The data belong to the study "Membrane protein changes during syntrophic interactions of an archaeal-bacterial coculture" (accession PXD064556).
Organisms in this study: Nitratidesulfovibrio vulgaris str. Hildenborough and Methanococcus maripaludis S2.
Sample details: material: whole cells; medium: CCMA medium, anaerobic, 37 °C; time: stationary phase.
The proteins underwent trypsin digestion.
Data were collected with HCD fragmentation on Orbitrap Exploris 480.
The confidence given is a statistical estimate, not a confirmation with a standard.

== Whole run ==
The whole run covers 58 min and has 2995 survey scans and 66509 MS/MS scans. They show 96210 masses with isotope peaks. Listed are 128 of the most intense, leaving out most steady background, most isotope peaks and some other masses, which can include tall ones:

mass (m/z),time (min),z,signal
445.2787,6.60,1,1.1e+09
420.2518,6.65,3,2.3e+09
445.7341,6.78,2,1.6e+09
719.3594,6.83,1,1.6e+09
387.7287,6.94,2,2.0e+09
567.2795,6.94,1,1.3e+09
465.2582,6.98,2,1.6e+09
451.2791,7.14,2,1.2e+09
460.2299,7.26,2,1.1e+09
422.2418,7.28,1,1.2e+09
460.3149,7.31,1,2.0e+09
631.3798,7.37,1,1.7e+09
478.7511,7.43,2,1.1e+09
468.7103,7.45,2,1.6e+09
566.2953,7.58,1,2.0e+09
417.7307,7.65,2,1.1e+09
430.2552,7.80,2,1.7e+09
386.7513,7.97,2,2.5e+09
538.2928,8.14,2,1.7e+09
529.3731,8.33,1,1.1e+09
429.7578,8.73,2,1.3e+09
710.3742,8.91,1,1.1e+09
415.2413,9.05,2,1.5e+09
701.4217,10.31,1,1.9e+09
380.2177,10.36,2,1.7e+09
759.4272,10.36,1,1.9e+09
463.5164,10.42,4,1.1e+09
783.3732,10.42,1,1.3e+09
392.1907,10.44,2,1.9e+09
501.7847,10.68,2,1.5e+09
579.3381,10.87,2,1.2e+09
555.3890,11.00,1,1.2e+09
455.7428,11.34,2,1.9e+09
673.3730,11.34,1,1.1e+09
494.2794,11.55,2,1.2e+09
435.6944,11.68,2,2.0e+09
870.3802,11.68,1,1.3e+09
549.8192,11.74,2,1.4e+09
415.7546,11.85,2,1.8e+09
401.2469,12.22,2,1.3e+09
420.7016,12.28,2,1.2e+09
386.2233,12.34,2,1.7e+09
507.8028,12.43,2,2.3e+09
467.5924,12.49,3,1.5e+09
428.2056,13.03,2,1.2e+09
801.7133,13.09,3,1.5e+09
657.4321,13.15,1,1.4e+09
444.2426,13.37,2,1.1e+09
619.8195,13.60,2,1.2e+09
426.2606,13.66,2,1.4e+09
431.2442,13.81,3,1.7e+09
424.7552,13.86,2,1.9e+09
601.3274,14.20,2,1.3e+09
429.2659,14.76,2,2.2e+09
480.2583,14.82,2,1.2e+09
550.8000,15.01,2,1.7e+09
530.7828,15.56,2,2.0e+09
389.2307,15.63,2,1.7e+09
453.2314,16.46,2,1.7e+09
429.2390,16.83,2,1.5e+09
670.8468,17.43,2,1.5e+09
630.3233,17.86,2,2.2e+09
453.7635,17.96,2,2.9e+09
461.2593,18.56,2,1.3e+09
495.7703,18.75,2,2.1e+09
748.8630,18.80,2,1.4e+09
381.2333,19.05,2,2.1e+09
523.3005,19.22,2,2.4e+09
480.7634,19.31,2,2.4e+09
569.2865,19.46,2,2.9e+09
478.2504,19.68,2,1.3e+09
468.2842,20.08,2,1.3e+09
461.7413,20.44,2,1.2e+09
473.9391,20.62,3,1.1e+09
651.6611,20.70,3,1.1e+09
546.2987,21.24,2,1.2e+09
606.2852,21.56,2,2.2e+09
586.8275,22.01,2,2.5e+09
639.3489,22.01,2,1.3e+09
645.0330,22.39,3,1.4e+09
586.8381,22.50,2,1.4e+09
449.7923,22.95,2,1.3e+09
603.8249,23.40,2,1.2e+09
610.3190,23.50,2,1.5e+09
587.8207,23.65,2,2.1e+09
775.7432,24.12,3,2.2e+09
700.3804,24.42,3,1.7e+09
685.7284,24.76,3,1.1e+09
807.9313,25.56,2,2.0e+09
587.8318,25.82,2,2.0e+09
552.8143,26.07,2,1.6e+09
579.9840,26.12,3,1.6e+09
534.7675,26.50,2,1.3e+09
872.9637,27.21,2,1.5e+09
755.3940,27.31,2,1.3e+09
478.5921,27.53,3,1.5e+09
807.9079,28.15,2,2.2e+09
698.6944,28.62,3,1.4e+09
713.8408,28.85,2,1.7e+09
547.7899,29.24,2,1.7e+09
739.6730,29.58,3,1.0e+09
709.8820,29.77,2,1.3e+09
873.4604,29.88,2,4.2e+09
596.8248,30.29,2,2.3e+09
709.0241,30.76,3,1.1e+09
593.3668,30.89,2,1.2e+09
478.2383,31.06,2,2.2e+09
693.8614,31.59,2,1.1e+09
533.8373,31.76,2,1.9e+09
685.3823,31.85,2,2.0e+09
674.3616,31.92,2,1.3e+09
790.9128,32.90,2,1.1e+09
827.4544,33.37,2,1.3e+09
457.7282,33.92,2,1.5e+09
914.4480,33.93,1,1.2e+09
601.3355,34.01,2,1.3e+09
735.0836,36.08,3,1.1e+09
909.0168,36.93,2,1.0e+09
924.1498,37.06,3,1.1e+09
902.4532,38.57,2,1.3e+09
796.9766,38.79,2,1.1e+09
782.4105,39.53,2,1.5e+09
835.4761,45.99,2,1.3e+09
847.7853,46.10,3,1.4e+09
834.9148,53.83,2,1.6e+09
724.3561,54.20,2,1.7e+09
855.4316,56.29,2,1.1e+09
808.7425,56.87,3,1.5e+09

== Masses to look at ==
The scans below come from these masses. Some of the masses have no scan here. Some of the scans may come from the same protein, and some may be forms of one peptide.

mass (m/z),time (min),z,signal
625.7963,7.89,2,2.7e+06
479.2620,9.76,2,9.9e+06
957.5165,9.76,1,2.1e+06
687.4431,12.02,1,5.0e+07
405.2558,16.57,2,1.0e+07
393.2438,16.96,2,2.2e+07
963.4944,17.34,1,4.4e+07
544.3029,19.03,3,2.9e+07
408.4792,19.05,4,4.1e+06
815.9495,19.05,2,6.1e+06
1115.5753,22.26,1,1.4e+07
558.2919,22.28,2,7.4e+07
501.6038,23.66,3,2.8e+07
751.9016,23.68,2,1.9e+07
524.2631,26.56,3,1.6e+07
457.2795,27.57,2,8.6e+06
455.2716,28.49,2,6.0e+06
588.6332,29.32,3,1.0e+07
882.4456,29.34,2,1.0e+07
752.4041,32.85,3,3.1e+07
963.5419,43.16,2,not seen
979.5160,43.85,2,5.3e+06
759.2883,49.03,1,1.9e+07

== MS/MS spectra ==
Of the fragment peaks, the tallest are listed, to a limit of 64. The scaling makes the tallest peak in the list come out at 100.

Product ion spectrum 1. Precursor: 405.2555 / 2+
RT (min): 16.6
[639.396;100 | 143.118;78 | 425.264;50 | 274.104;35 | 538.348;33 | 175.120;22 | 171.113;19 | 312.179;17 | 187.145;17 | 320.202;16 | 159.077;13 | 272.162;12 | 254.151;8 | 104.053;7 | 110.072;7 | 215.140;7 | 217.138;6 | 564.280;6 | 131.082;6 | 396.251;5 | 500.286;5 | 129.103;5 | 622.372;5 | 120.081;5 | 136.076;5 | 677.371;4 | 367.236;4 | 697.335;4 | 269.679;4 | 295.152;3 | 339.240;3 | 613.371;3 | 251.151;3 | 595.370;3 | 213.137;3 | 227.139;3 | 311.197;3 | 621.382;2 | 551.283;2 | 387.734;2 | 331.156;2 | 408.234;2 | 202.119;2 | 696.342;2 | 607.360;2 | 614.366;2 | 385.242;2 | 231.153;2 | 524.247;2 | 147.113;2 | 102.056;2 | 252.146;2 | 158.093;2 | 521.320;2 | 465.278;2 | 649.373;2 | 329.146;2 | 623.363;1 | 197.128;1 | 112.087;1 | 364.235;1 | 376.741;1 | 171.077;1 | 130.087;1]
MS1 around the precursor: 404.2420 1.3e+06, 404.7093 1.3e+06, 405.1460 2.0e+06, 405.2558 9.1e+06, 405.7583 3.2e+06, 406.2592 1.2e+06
Top candidate: GITLLHR
Match probability: 99%
Other contenders: nothing close
Source protein: RNB-like family protein (DVU_3207, Q726E6, Nitratidesulfovibrio vulgaris)
Identified fragments:
175.120  y1
312.179  y2
425.264  y3
538.348  y4
269.679  y4^2
639.396  y5
320.202  y5^2
376.741  y6^2
171.113  b2
272.162  b3
385.242  b4
158.093  y1-NH3
295.152  y2-NH3
408.234  y3-NH3
521.320  y4-NH3
621.382  y5-H2O
622.372  y5-NH3
311.197  y5-H2O^2
254.151  b3-H2O
367.236  b4-H2O
143.118  a2
396.251  prec-H2O^2
187.145  int(IT-CO)
197.128  int(IT-H2O)
215.140  int(IT)
251.151  int(LH)
364.235  int(LLH)
110.072  imm H
112.087  imm R-NH3

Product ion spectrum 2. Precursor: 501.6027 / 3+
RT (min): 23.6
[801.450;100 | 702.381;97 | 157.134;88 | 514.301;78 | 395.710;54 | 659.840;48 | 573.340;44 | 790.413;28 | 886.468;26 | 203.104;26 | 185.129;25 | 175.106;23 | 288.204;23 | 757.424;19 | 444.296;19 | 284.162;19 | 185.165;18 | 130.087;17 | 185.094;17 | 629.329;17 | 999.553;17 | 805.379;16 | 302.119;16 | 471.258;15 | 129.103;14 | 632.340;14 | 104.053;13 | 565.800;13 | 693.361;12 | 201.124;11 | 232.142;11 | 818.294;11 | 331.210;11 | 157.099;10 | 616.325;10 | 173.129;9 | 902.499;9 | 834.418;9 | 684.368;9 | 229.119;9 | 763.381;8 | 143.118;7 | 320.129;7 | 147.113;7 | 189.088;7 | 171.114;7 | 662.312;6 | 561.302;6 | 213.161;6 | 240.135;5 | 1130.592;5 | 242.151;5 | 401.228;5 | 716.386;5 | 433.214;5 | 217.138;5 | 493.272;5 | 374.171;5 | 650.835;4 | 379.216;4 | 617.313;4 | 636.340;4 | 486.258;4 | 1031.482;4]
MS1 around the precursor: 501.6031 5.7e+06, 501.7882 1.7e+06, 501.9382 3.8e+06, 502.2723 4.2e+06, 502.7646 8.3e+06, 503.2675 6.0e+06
Top candidate: ALSTMLEKDPEIR
Match probability: 99%
Other contenders: nothing close
Source protein: Protein-glutamate methylesterase/protein-glutamine glutaminase 2 (cheB2, P62637, Nitratidesulfovibrio vulgaris)
Identified fragments:
288.204  y2
514.301  y4
629.329  y5
757.424  y6
379.216  y6^2
886.468  y7
999.553  y8
1130.592  y9
565.800  y9^2
616.325  y10^2
659.840  y11^2
716.386  y12^2
185.129  b2
650.835  y11-H2O^2
157.134  a2
302.119  int(STM-H2O)
320.129  int(STM)
433.214  int(LSTM)
486.258  int(LEKD)
104.053  imm M
Looks chimeric with: TTVEELVGR [z=2] - b2 203.104, y2 232.142, y3 331.210, y4 444.296, y5 573.340, y6 702.381, y7 801.450, y8 902.499

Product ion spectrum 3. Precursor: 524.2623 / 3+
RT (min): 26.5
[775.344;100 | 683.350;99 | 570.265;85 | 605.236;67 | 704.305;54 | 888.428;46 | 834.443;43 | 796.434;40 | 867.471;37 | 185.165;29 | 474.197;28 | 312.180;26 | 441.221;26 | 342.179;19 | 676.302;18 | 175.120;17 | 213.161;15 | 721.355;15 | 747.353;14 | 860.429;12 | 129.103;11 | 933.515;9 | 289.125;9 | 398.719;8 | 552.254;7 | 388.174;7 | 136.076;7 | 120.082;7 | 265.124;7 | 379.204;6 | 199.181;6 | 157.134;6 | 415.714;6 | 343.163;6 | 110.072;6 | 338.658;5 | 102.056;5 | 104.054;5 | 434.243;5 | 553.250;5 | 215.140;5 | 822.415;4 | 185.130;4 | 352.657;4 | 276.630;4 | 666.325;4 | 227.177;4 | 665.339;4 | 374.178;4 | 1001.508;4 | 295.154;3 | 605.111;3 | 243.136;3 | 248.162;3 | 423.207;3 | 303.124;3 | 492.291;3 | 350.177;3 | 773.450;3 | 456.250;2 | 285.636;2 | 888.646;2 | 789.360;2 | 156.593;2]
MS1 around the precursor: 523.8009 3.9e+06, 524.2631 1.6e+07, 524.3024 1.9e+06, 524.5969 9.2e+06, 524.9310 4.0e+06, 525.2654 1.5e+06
Top candidate: SRDDMVALLEEHR
Match probability: 99%
Other contenders: nothing close
Source protein: RNB-like family protein (DVU_3207, Q726E6, Nitratidesulfovibrio vulgaris)
Identified fragments:
175.120  y1
312.180  y2
156.593  y2^2
441.221  y3
570.265  y4
285.636  y4^2
683.350  y5
342.179  y5^2
796.434  y6
398.719  y6^2
867.471  y7
434.243  y7^2
474.197  b4
605.236  b5
303.124  b5^2
704.305  b6
352.657  b6^2
775.344  b7
388.174  b7^2
888.428  b8
1001.508  b9
295.154  y2-NH3
423.207  y3-H2O
552.254  y4-H2O
276.630  y4-H2O^2
665.339  y5-H2O
666.325  y5-NH3
747.353  a7
860.429  a8
157.134  int(AL-CO)
185.130  int(AL)
199.181  int(LL-CO)
215.140  int(LE-CO)
227.177  int(LL)
243.136  int(LE)
102.056  imm E
104.054  imm M
110.072  imm H

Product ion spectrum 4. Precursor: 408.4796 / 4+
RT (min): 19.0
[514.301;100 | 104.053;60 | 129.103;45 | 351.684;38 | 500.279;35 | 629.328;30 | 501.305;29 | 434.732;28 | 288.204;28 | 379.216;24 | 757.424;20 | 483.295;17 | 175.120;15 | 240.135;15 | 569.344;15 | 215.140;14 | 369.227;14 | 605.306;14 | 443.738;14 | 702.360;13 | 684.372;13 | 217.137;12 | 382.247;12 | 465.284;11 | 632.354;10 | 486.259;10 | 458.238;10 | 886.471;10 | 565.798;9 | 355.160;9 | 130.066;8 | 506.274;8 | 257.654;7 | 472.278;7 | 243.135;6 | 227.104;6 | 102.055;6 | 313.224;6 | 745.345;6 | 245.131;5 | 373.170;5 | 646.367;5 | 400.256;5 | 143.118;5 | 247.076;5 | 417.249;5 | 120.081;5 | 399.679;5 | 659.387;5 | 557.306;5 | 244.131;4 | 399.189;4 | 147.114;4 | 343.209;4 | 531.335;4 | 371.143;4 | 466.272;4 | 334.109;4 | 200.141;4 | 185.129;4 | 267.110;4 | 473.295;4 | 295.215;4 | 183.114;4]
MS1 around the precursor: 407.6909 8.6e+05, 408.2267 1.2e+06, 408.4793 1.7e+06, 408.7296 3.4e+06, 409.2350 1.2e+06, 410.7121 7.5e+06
Against scan 2, the neutral mass is about 128.10 Da heavier. Recurring here: scan 2's y2, y4, y5, y6, y6^2, y7 and y9^2. Shifted by that mass: scan 2's b2 to 313.224 (b3 here).
Top candidate: KALSTMLEKDPEIR
Match probability: 99%
Other contenders: nothing close
Source protein: Protein-glutamate methylesterase/protein-glutamine glutaminase 2 (cheB2, P62637, Nitratidesulfovibrio vulgaris)
Identified fragments:
175.120  y1
288.204  y2
417.249  y3
514.301  y4
257.654  y4^2
629.328  y5
757.424  y6
379.216  y6^2
886.471  y7
443.738  y7^2
500.279  y8^2
565.798  y9^2
200.141  b2
313.224  b3
400.256  b4
501.305  b5
486.259  b13^3
434.732  y7-H2O^2
183.114  b2-NH3
295.215  b3-H2O
382.247  b4-H2O
483.295  b5-H2O
185.129  int(AL)
215.140  int(LE-CO)
217.137  int(ML-CO)
227.104  int(PE)
243.135  int(LE)
244.131  int(KD)
245.131  int(ML)
102.055  imm E
104.053  imm M

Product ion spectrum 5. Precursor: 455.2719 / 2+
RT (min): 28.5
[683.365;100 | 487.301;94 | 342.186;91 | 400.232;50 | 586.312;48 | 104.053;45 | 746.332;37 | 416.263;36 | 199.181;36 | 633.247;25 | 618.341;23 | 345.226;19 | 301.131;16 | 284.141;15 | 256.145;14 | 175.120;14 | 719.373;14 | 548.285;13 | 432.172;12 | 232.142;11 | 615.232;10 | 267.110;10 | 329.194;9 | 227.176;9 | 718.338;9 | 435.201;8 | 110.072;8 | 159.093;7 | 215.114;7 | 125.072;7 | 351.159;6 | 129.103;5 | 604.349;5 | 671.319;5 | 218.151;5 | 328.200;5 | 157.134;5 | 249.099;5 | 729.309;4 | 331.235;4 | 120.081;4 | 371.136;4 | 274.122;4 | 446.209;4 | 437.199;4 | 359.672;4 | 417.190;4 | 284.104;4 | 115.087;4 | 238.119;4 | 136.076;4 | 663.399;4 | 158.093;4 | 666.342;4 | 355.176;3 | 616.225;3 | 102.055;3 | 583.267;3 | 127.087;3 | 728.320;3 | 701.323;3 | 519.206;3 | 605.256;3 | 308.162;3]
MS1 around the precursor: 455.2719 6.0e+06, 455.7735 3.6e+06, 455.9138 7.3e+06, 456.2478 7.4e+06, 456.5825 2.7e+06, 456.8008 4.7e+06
Top candidate: LLPWAGPR
Match probability: 98%
Other contenders: nothing close
Source protein: RNB-like family protein (DVU_3207, Q726E6, Nitratidesulfovibrio vulgaris)
Identified fragments:
175.120  y1
329.194  y3
400.232  y4
586.312  y5
683.365  y6
342.186  y6^2
227.176  b2
158.093  y1-NH3
666.342  y6-NH3
199.181  a2
256.145  int(PW-CO)
284.141  int(PW)
355.176  int(PWA)
159.093  imm W
Looks chimeric with: YHMSNLMAAIGR [z=3] - y2 232.142, b2 301.131, y3 345.226, y4 416.263, b3 432.172, y5 487.301, b4 519.206, y6 618.341, b5 633.247, b6 746.332

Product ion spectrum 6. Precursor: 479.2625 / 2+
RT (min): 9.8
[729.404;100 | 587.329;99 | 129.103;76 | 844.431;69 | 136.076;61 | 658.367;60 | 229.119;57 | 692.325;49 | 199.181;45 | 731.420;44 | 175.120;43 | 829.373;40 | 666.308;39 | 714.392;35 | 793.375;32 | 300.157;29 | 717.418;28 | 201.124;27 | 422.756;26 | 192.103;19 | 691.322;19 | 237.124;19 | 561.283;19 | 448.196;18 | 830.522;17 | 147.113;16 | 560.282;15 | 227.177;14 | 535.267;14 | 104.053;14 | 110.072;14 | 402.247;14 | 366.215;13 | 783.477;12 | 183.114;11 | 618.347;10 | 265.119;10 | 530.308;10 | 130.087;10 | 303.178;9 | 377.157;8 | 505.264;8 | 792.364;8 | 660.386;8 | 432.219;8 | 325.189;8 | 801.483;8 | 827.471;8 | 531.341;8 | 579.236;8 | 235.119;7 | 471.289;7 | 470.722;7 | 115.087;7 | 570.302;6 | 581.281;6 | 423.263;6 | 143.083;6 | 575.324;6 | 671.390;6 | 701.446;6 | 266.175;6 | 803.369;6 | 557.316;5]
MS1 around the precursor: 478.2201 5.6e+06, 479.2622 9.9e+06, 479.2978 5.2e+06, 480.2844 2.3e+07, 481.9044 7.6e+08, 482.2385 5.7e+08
Top candidate: LDAAGQVQR
Match probability: 99%
Other contenders: nothing close
Source protein: RNB-like family protein (DVU_3207, Q726E6, Nitratidesulfovibrio vulgaris)
Identified fragments:
175.120  y1
303.178  y2
402.247  y3
530.308  y4
587.329  y5
658.367  y6
729.404  y7
844.431  y8
229.119  b2
300.157  b3
570.302  y5-NH3
201.124  a2

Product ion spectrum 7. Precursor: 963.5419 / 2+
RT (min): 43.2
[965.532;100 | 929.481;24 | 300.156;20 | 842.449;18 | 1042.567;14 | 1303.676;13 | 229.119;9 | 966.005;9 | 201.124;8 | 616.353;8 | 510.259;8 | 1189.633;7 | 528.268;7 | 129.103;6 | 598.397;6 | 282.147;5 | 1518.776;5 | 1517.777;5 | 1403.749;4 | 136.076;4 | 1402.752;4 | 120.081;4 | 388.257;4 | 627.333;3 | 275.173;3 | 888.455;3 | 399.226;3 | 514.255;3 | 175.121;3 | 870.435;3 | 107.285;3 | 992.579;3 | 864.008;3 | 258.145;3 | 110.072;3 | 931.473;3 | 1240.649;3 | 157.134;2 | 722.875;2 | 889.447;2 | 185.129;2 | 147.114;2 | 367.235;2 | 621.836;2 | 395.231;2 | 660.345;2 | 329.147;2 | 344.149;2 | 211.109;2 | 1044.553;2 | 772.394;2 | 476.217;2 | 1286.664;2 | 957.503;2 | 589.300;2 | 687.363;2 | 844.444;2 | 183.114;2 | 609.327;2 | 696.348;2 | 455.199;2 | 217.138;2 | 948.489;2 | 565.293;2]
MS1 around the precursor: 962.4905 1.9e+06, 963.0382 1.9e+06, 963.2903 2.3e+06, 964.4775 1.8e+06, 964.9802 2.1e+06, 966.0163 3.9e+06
Top candidate: not identified

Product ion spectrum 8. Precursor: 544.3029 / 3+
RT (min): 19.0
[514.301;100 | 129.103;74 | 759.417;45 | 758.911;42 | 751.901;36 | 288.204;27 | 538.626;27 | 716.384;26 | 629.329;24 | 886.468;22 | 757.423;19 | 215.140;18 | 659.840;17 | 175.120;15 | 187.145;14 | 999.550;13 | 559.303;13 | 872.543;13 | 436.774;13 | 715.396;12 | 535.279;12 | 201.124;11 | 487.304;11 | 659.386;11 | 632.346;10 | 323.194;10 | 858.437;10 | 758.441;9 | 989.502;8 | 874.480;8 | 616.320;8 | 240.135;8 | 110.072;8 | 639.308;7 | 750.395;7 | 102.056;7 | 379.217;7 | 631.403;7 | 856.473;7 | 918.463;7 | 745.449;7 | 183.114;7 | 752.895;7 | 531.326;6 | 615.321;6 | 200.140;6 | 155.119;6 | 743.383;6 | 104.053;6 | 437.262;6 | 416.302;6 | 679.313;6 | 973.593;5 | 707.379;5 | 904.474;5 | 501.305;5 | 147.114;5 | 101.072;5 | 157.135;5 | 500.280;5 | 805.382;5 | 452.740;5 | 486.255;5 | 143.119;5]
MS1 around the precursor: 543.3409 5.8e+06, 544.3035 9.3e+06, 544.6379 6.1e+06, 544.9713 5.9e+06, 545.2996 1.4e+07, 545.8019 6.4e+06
The same neutral mass as scan 4, in a different charge state and at about the same time. Shared peaks include that scan's y1, y2, y4, y5, y6, y6^2, y7 and y8^2.
Top candidate: KALSTMLEKDPEIR
Match probability: 99%
Other contenders: nothing close
Source protein: Protein-glutamate methylesterase/protein-glutamine glutaminase 2 (cheB2, P62637, Nitratidesulfovibrio vulgaris)
Identified fragments:
175.120  y1
288.204  y2
514.301  y4
629.329  y5
757.423  y6
379.217  y6^2
886.468  y7
999.550  y8
500.280  y8^2
616.320  y10^2
659.840  y11^2
716.384  y12^2
751.901  y13^2
200.140  b2
501.305  b5
632.346  b6
874.480  b8
559.303  b10^2
707.379  y12-H2O^2
743.383  y13-NH3^2
183.114  b2-NH3
615.321  b6-NH3
538.626  prec-NH3^3
201.124  int(LS)
486.255  int(LEKD)
102.056  imm E
104.053  imm M

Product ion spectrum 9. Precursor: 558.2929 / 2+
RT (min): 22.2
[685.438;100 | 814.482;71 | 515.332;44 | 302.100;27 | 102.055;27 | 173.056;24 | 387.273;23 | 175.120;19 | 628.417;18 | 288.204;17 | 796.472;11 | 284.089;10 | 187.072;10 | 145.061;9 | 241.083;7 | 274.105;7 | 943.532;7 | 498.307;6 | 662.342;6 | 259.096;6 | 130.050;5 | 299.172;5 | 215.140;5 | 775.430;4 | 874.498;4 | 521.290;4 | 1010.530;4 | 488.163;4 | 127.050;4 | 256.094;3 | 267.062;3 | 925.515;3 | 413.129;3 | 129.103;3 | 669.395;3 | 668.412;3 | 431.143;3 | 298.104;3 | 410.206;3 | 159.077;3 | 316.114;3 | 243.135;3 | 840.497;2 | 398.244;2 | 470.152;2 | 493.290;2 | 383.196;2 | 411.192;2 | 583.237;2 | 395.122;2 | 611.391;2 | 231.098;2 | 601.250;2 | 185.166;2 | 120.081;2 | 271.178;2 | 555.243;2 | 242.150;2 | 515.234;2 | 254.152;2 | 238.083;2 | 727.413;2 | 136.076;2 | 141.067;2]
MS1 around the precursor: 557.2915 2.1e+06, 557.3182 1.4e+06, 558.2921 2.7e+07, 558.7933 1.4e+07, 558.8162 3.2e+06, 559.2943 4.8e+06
Top candidate: DGEEGLQVIR
Match probability: 99%
Other contenders: nothing close
Source protein: Protein-glutamate methylesterase/protein-glutamine glutaminase 2 (cheB2, P62637, Nitratidesulfovibrio vulgaris)
Identified fragments:
175.120  y1
288.204  y2
387.273  y3
515.332  y4
628.417  y5
685.438  y6
814.482  y7
943.532  y8
173.056  b2
302.100  b3
431.143  b4
488.163  b5
601.250  b6
271.178  y2-NH3
498.307  y4-NH3
611.391  y5-NH3
668.412  y6-NH3
796.472  y7-H2O
925.515  y8-H2O
284.089  b3-H2O
413.129  b4-H2O
470.152  b5-H2O
583.237  b6-H2O
145.061  a2
274.105  a3
159.077  int(GE-CO)
187.072  int(GE)
231.098  int(EE-CO)
241.083  int(EE-H2O)
242.150  int(LQ)
259.096  int(EE)
298.104  int(GEE-H2O)
299.172  int(GLQ)
316.114  int(GEE)
398.244  int(GLQV)
102.055  imm E

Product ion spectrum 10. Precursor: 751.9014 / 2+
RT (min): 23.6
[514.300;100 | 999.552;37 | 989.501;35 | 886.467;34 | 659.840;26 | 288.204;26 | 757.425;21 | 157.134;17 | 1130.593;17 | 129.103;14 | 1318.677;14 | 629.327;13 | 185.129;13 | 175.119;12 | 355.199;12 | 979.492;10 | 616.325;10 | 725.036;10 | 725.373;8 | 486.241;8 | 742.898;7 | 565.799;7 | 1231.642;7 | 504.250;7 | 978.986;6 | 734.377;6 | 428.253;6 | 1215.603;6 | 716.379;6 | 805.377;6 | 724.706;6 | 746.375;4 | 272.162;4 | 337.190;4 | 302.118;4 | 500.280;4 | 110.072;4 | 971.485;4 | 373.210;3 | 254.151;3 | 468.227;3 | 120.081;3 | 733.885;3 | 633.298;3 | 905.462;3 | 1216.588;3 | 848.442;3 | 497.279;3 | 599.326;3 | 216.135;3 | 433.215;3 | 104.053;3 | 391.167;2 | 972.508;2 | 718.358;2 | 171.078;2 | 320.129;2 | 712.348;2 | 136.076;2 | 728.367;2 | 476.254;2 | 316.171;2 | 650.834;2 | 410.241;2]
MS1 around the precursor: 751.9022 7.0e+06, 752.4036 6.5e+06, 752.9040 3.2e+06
Same neutral mass as scan 2, at another charge and at about the same time. Recurring here: scan 2's y6, y7, y8, y9, y9^2, y10^2, y11^2 and y12^2.
Top candidate: ALSTMLEKDPEIR
Match probability: 99%
Other contenders: nothing close
Source protein: Protein-glutamate methylesterase/protein-glutamine glutaminase 2 (cheB2, P62637, Nitratidesulfovibrio vulgaris)
Identified fragments:
175.119  y1
288.204  y2
514.300  y4
629.327  y5
757.425  y6
886.467  y7
999.552  y8
500.280  y8^2
1130.593  y9
565.799  y9^2
1231.642  y10
616.325  y10^2
1318.677  y11
659.840  y11^2
716.379  y12^2
185.129  b2
272.162  b3
373.210  b4
504.250  b5
746.375  b7
989.501  b9
1215.603  b11
497.279  y4-NH3
650.834  y11-H2O^2
254.151  b3-H2O
355.199  b4-H2O
486.241  b5-H2O
599.326  b6-H2O
728.367  b7-H2O
971.485  b9-H2O
157.134  a2
476.254  a5
742.898  prec-H2O^2
302.118  int(STM-H2O)
320.129  int(STM)
433.215  int(LSTM)
104.053  imm M

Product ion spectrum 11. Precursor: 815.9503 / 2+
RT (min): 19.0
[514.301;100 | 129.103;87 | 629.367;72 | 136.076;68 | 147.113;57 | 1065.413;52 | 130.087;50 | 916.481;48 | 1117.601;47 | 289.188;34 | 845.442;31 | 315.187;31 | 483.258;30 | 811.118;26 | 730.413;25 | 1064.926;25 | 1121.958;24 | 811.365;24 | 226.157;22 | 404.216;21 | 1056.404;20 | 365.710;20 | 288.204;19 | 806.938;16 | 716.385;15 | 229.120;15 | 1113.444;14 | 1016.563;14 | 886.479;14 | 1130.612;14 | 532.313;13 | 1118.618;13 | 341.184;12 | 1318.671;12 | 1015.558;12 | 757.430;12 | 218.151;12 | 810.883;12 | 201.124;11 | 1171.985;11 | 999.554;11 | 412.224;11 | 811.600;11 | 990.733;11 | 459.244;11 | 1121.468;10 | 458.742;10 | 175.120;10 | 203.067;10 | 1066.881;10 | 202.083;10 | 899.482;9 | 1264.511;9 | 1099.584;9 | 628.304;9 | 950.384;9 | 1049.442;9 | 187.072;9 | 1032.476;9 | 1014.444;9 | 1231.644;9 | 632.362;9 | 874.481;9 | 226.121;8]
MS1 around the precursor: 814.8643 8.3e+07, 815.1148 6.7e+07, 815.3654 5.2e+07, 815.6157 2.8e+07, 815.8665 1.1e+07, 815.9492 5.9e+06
The same neutral mass as scan 8, in a different charge state and at about the same time. Shared peaks include that scan's b8, y1, y2, y4, y6, y7, y8 and y12^2.
Top candidate: KALSTMLEKDPEIR
Match probability: 99%
Other contenders: nothing close
Source protein: Protein-glutamate methylesterase/protein-glutamine glutaminase 2 (cheB2, P62637, Nitratidesulfovibrio vulgaris)
Identified fragments:
175.120  y1
288.204  y2
514.301  y4
757.430  y6
886.479  y7
999.554  y8
1130.612  y9
1231.644  y10
1318.671  y11
716.385  y12^2
874.481  b8
1117.601  b10
1099.584  b10-H2O
806.938  prec-H2O^2
341.184  int(KDP)

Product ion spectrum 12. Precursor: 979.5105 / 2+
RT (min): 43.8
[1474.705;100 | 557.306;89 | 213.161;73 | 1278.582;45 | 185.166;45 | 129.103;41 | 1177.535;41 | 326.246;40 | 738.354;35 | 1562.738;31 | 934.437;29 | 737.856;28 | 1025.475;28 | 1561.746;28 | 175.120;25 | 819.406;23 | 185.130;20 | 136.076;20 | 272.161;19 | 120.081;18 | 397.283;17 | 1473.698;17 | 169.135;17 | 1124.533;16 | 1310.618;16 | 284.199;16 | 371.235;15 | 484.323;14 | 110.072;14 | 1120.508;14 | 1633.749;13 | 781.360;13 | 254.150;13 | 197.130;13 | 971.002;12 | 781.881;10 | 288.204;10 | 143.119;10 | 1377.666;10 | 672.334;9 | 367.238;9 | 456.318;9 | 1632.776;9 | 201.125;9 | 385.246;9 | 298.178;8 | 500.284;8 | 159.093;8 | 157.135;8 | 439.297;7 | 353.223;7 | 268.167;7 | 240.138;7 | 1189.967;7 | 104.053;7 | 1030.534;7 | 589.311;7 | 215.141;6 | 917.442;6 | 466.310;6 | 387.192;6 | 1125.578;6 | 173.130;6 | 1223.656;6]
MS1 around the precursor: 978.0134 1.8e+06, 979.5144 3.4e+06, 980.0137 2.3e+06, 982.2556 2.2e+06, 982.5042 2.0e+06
Top candidate: LVLASPVTGWDFDGPLDR
Match probability: 99%
Other contenders: nothing close
Source protein: RNB-like family protein (DVU_3207, Q726E6, Nitratidesulfovibrio vulgaris)
Identified fragments:
175.120  y1
500.284  y4
557.306  y5
672.334  y6
819.406  y7
934.437  y8
1120.508  y9
1177.535  y10
1278.582  y11
1377.666  y12
1474.705  y13
737.856  y13^2
1561.746  y14
1632.776  y15
213.161  b2
326.246  b3
397.283  b4
484.323  b5
466.310  b5-H2O
185.166  a2
456.318  a5
971.002  prec-NH3^2
157.135  int(LA-CO)
169.135  int(PV-CO)
173.130  int(VT-CO)
185.130  int(LA)
197.130  int(PV)
201.125  int(VT)
254.150  int(LAS-H2O)
268.167  int(GPL)
272.161  int(LAS)
284.199  int(VLA)
298.178  int(PVT)
120.081  imm F
159.093  imm W
738.354  y13^2+i
1562.738  y14+i

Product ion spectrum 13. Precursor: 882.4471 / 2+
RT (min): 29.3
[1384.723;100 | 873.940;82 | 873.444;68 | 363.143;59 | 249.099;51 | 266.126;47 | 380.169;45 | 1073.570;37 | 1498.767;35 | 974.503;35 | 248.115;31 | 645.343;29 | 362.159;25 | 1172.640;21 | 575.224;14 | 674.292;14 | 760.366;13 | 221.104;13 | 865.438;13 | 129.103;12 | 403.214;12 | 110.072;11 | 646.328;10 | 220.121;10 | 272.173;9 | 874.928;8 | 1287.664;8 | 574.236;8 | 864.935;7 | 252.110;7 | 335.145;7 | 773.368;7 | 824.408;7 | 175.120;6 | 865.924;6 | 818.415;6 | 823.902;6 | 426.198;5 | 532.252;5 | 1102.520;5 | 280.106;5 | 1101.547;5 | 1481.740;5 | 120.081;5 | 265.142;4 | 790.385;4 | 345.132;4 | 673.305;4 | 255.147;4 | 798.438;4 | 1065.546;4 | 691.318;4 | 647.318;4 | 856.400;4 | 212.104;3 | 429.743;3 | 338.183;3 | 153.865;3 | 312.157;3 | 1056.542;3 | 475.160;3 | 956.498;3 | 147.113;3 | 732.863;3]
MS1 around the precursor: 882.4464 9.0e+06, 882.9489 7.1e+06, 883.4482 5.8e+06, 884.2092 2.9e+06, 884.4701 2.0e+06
Top candidate: QHNPDVVTLDIEMPR
Match probability: 99%
Other contenders: nothing close
Source protein: Protein-glutamate methylesterase/protein-glutamine glutaminase 2 (cheB2, P62637, Nitratidesulfovibrio vulgaris)
Identified fragments:
175.120  y1
272.173  y2
403.214  y3
532.252  y4
645.343  y5
760.366  y6
873.444  y7
974.503  y8
1073.570  y9
1172.640  y10
1287.664  y11
1384.723  y12
1498.767  y13
818.415  y14^2
266.126  b2
380.169  b3
691.318  b6
790.385  b7
255.147  y2-NH3
956.498  y8-H2O
1056.542  y9-NH3
1481.740  y13-NH3
248.115  b2-H2O
249.099  b2-NH3
362.159  b3-H2O
363.143  b3-NH3
574.236  b5-H2O
575.224  b5-NH3
673.305  b6-H2O
674.292  b6-NH3
773.368  b7-NH3
1101.547  b10-H2O
1102.520  b10-NH3
873.940  prec-NH3^2
212.104  int(NP)
252.110  int(HN)
312.157  int(PDV)
426.198  int(NPDV)
110.072  imm H

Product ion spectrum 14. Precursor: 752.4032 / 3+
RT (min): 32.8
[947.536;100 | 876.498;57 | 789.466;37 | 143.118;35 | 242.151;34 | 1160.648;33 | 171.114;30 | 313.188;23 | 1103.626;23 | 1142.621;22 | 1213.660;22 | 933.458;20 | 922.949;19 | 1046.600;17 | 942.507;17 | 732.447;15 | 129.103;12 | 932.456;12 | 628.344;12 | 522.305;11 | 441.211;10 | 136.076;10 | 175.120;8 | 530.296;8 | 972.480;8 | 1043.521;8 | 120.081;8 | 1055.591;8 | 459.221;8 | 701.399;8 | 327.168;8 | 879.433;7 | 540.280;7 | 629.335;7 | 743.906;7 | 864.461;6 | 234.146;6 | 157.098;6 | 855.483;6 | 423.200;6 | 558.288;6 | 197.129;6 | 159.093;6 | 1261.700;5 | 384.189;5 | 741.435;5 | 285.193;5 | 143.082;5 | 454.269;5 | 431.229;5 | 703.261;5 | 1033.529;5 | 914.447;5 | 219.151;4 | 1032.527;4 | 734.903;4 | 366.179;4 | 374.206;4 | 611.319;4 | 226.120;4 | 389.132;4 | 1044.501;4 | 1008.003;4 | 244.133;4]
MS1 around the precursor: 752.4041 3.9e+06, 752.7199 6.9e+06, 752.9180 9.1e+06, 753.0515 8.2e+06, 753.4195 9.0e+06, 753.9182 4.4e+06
Top candidate: unidentified
Some peaks fit a peptide that may have been co-isolated: VGSTGGVASGPISFLR [z=2] - b2 157.098, y1 175.120, b6 459.221, y4 522.305, b7 558.288, y7 789.466, y8 876.498, y9 947.536, y10 1046.600, y11 1103.626, y12 1160.648

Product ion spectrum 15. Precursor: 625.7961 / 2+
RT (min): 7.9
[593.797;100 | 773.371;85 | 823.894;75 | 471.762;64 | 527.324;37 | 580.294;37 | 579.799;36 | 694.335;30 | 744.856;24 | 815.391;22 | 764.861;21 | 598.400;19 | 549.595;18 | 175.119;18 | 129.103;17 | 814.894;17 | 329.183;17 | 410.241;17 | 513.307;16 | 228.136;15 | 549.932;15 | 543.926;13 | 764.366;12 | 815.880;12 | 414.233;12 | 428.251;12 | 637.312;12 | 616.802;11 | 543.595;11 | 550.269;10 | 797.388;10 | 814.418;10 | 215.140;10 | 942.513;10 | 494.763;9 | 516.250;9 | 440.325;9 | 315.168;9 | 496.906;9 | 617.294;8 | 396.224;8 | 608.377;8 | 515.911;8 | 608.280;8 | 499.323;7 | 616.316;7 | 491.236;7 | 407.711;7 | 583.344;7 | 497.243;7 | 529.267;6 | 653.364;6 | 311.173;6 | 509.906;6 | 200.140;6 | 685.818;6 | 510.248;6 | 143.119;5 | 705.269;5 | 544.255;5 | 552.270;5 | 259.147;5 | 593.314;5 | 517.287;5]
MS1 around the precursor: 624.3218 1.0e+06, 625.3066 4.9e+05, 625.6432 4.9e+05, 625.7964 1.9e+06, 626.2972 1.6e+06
Top candidate: unknown

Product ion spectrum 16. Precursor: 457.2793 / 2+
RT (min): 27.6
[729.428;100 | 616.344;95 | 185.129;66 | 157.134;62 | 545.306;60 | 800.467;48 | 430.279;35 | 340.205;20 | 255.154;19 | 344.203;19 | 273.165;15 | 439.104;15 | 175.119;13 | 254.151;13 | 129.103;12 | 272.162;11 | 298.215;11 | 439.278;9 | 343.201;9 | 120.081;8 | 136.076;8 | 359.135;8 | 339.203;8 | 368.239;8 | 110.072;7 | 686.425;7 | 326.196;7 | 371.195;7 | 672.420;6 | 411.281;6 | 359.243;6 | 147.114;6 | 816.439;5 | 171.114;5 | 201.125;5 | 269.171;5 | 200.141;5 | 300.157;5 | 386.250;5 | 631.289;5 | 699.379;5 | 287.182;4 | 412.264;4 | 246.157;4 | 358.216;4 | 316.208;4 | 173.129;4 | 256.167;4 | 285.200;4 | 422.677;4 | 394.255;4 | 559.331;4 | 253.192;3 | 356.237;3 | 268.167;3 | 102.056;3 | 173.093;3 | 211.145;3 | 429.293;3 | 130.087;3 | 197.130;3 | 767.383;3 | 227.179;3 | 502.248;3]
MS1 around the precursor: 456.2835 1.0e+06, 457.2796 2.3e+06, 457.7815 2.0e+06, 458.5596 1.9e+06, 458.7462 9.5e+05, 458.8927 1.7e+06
Top candidate: LALADALAR
Match probability: 99%
Other contenders: nothing close
Source protein: RNB-like family protein (DVU_3207, Q726E6, Nitratidesulfovibrio vulgaris)
Identified fragments:
175.119  y1
246.157  y2
359.243  y3
430.279  y4
545.306  y5
616.344  y6
729.428  y7
800.467  y8
185.129  b2
298.215  b3
157.134  a2
256.167  int(ALA)
300.157  int(LAD)
371.195  int(ALAD)

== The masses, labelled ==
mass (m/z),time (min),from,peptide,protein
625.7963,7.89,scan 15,no label,-
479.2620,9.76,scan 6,LDAAGQVQR,RNB-like family protein (Q726E6)
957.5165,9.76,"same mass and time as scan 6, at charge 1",LDAAGQVQR,RNB-like family protein (Q726E6)
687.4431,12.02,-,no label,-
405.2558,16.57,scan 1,GITLLHR,RNB-like family protein (Q726E6)
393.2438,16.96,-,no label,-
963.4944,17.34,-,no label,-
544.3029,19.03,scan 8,KALSTMLEKDPEIR,cheB2
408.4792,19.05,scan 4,KALSTMLEKDPEIR,cheB2
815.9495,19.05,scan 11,KALSTMLEKDPEIR,cheB2
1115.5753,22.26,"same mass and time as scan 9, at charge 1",DGEEGLQVIR,cheB2
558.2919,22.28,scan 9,DGEEGLQVIR,cheB2
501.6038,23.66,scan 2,ALSTMLEKDPEIR,cheB2
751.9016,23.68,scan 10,ALSTMLEKDPEIR,cheB2
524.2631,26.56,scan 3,SRDDMVALLEEHR,RNB-like family protein (Q726E6)
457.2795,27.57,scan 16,LALADALAR,RNB-like family protein (Q726E6)
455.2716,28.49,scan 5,LLPWAGPR,RNB-like family protein (Q726E6)
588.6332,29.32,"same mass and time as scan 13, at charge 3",QHNPDVVTLDIEMPR,cheB2
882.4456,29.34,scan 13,QHNPDVVTLDIEMPR,cheB2
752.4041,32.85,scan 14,no label,-
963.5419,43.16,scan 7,no label,-
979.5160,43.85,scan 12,LVLASPVTGWDFDGPLDR,RNB-like family protein (Q726E6)
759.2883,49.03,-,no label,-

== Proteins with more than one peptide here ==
- Scans 1, 3, 5, 6, 12 and 16: 6 peptides of RNB-like family protein (DVU_3207, Q726E6, Nitratidesulfovibrio vulgaris). These scans cover residues 55-62, 68-80, 326-343, 435-443, 509-515 and 608-616 of its 698 residues.
- Scans 2, 4, 8, 9, 10, 11 and 13: 4 peptides of Protein-glutamate methylesterase/protein-glutamine glutaminase 2 (cheB2, P62637, Nitratidesulfovibrio vulgaris). These scans cover residues 15-28 and 35-59 of its 367 residues.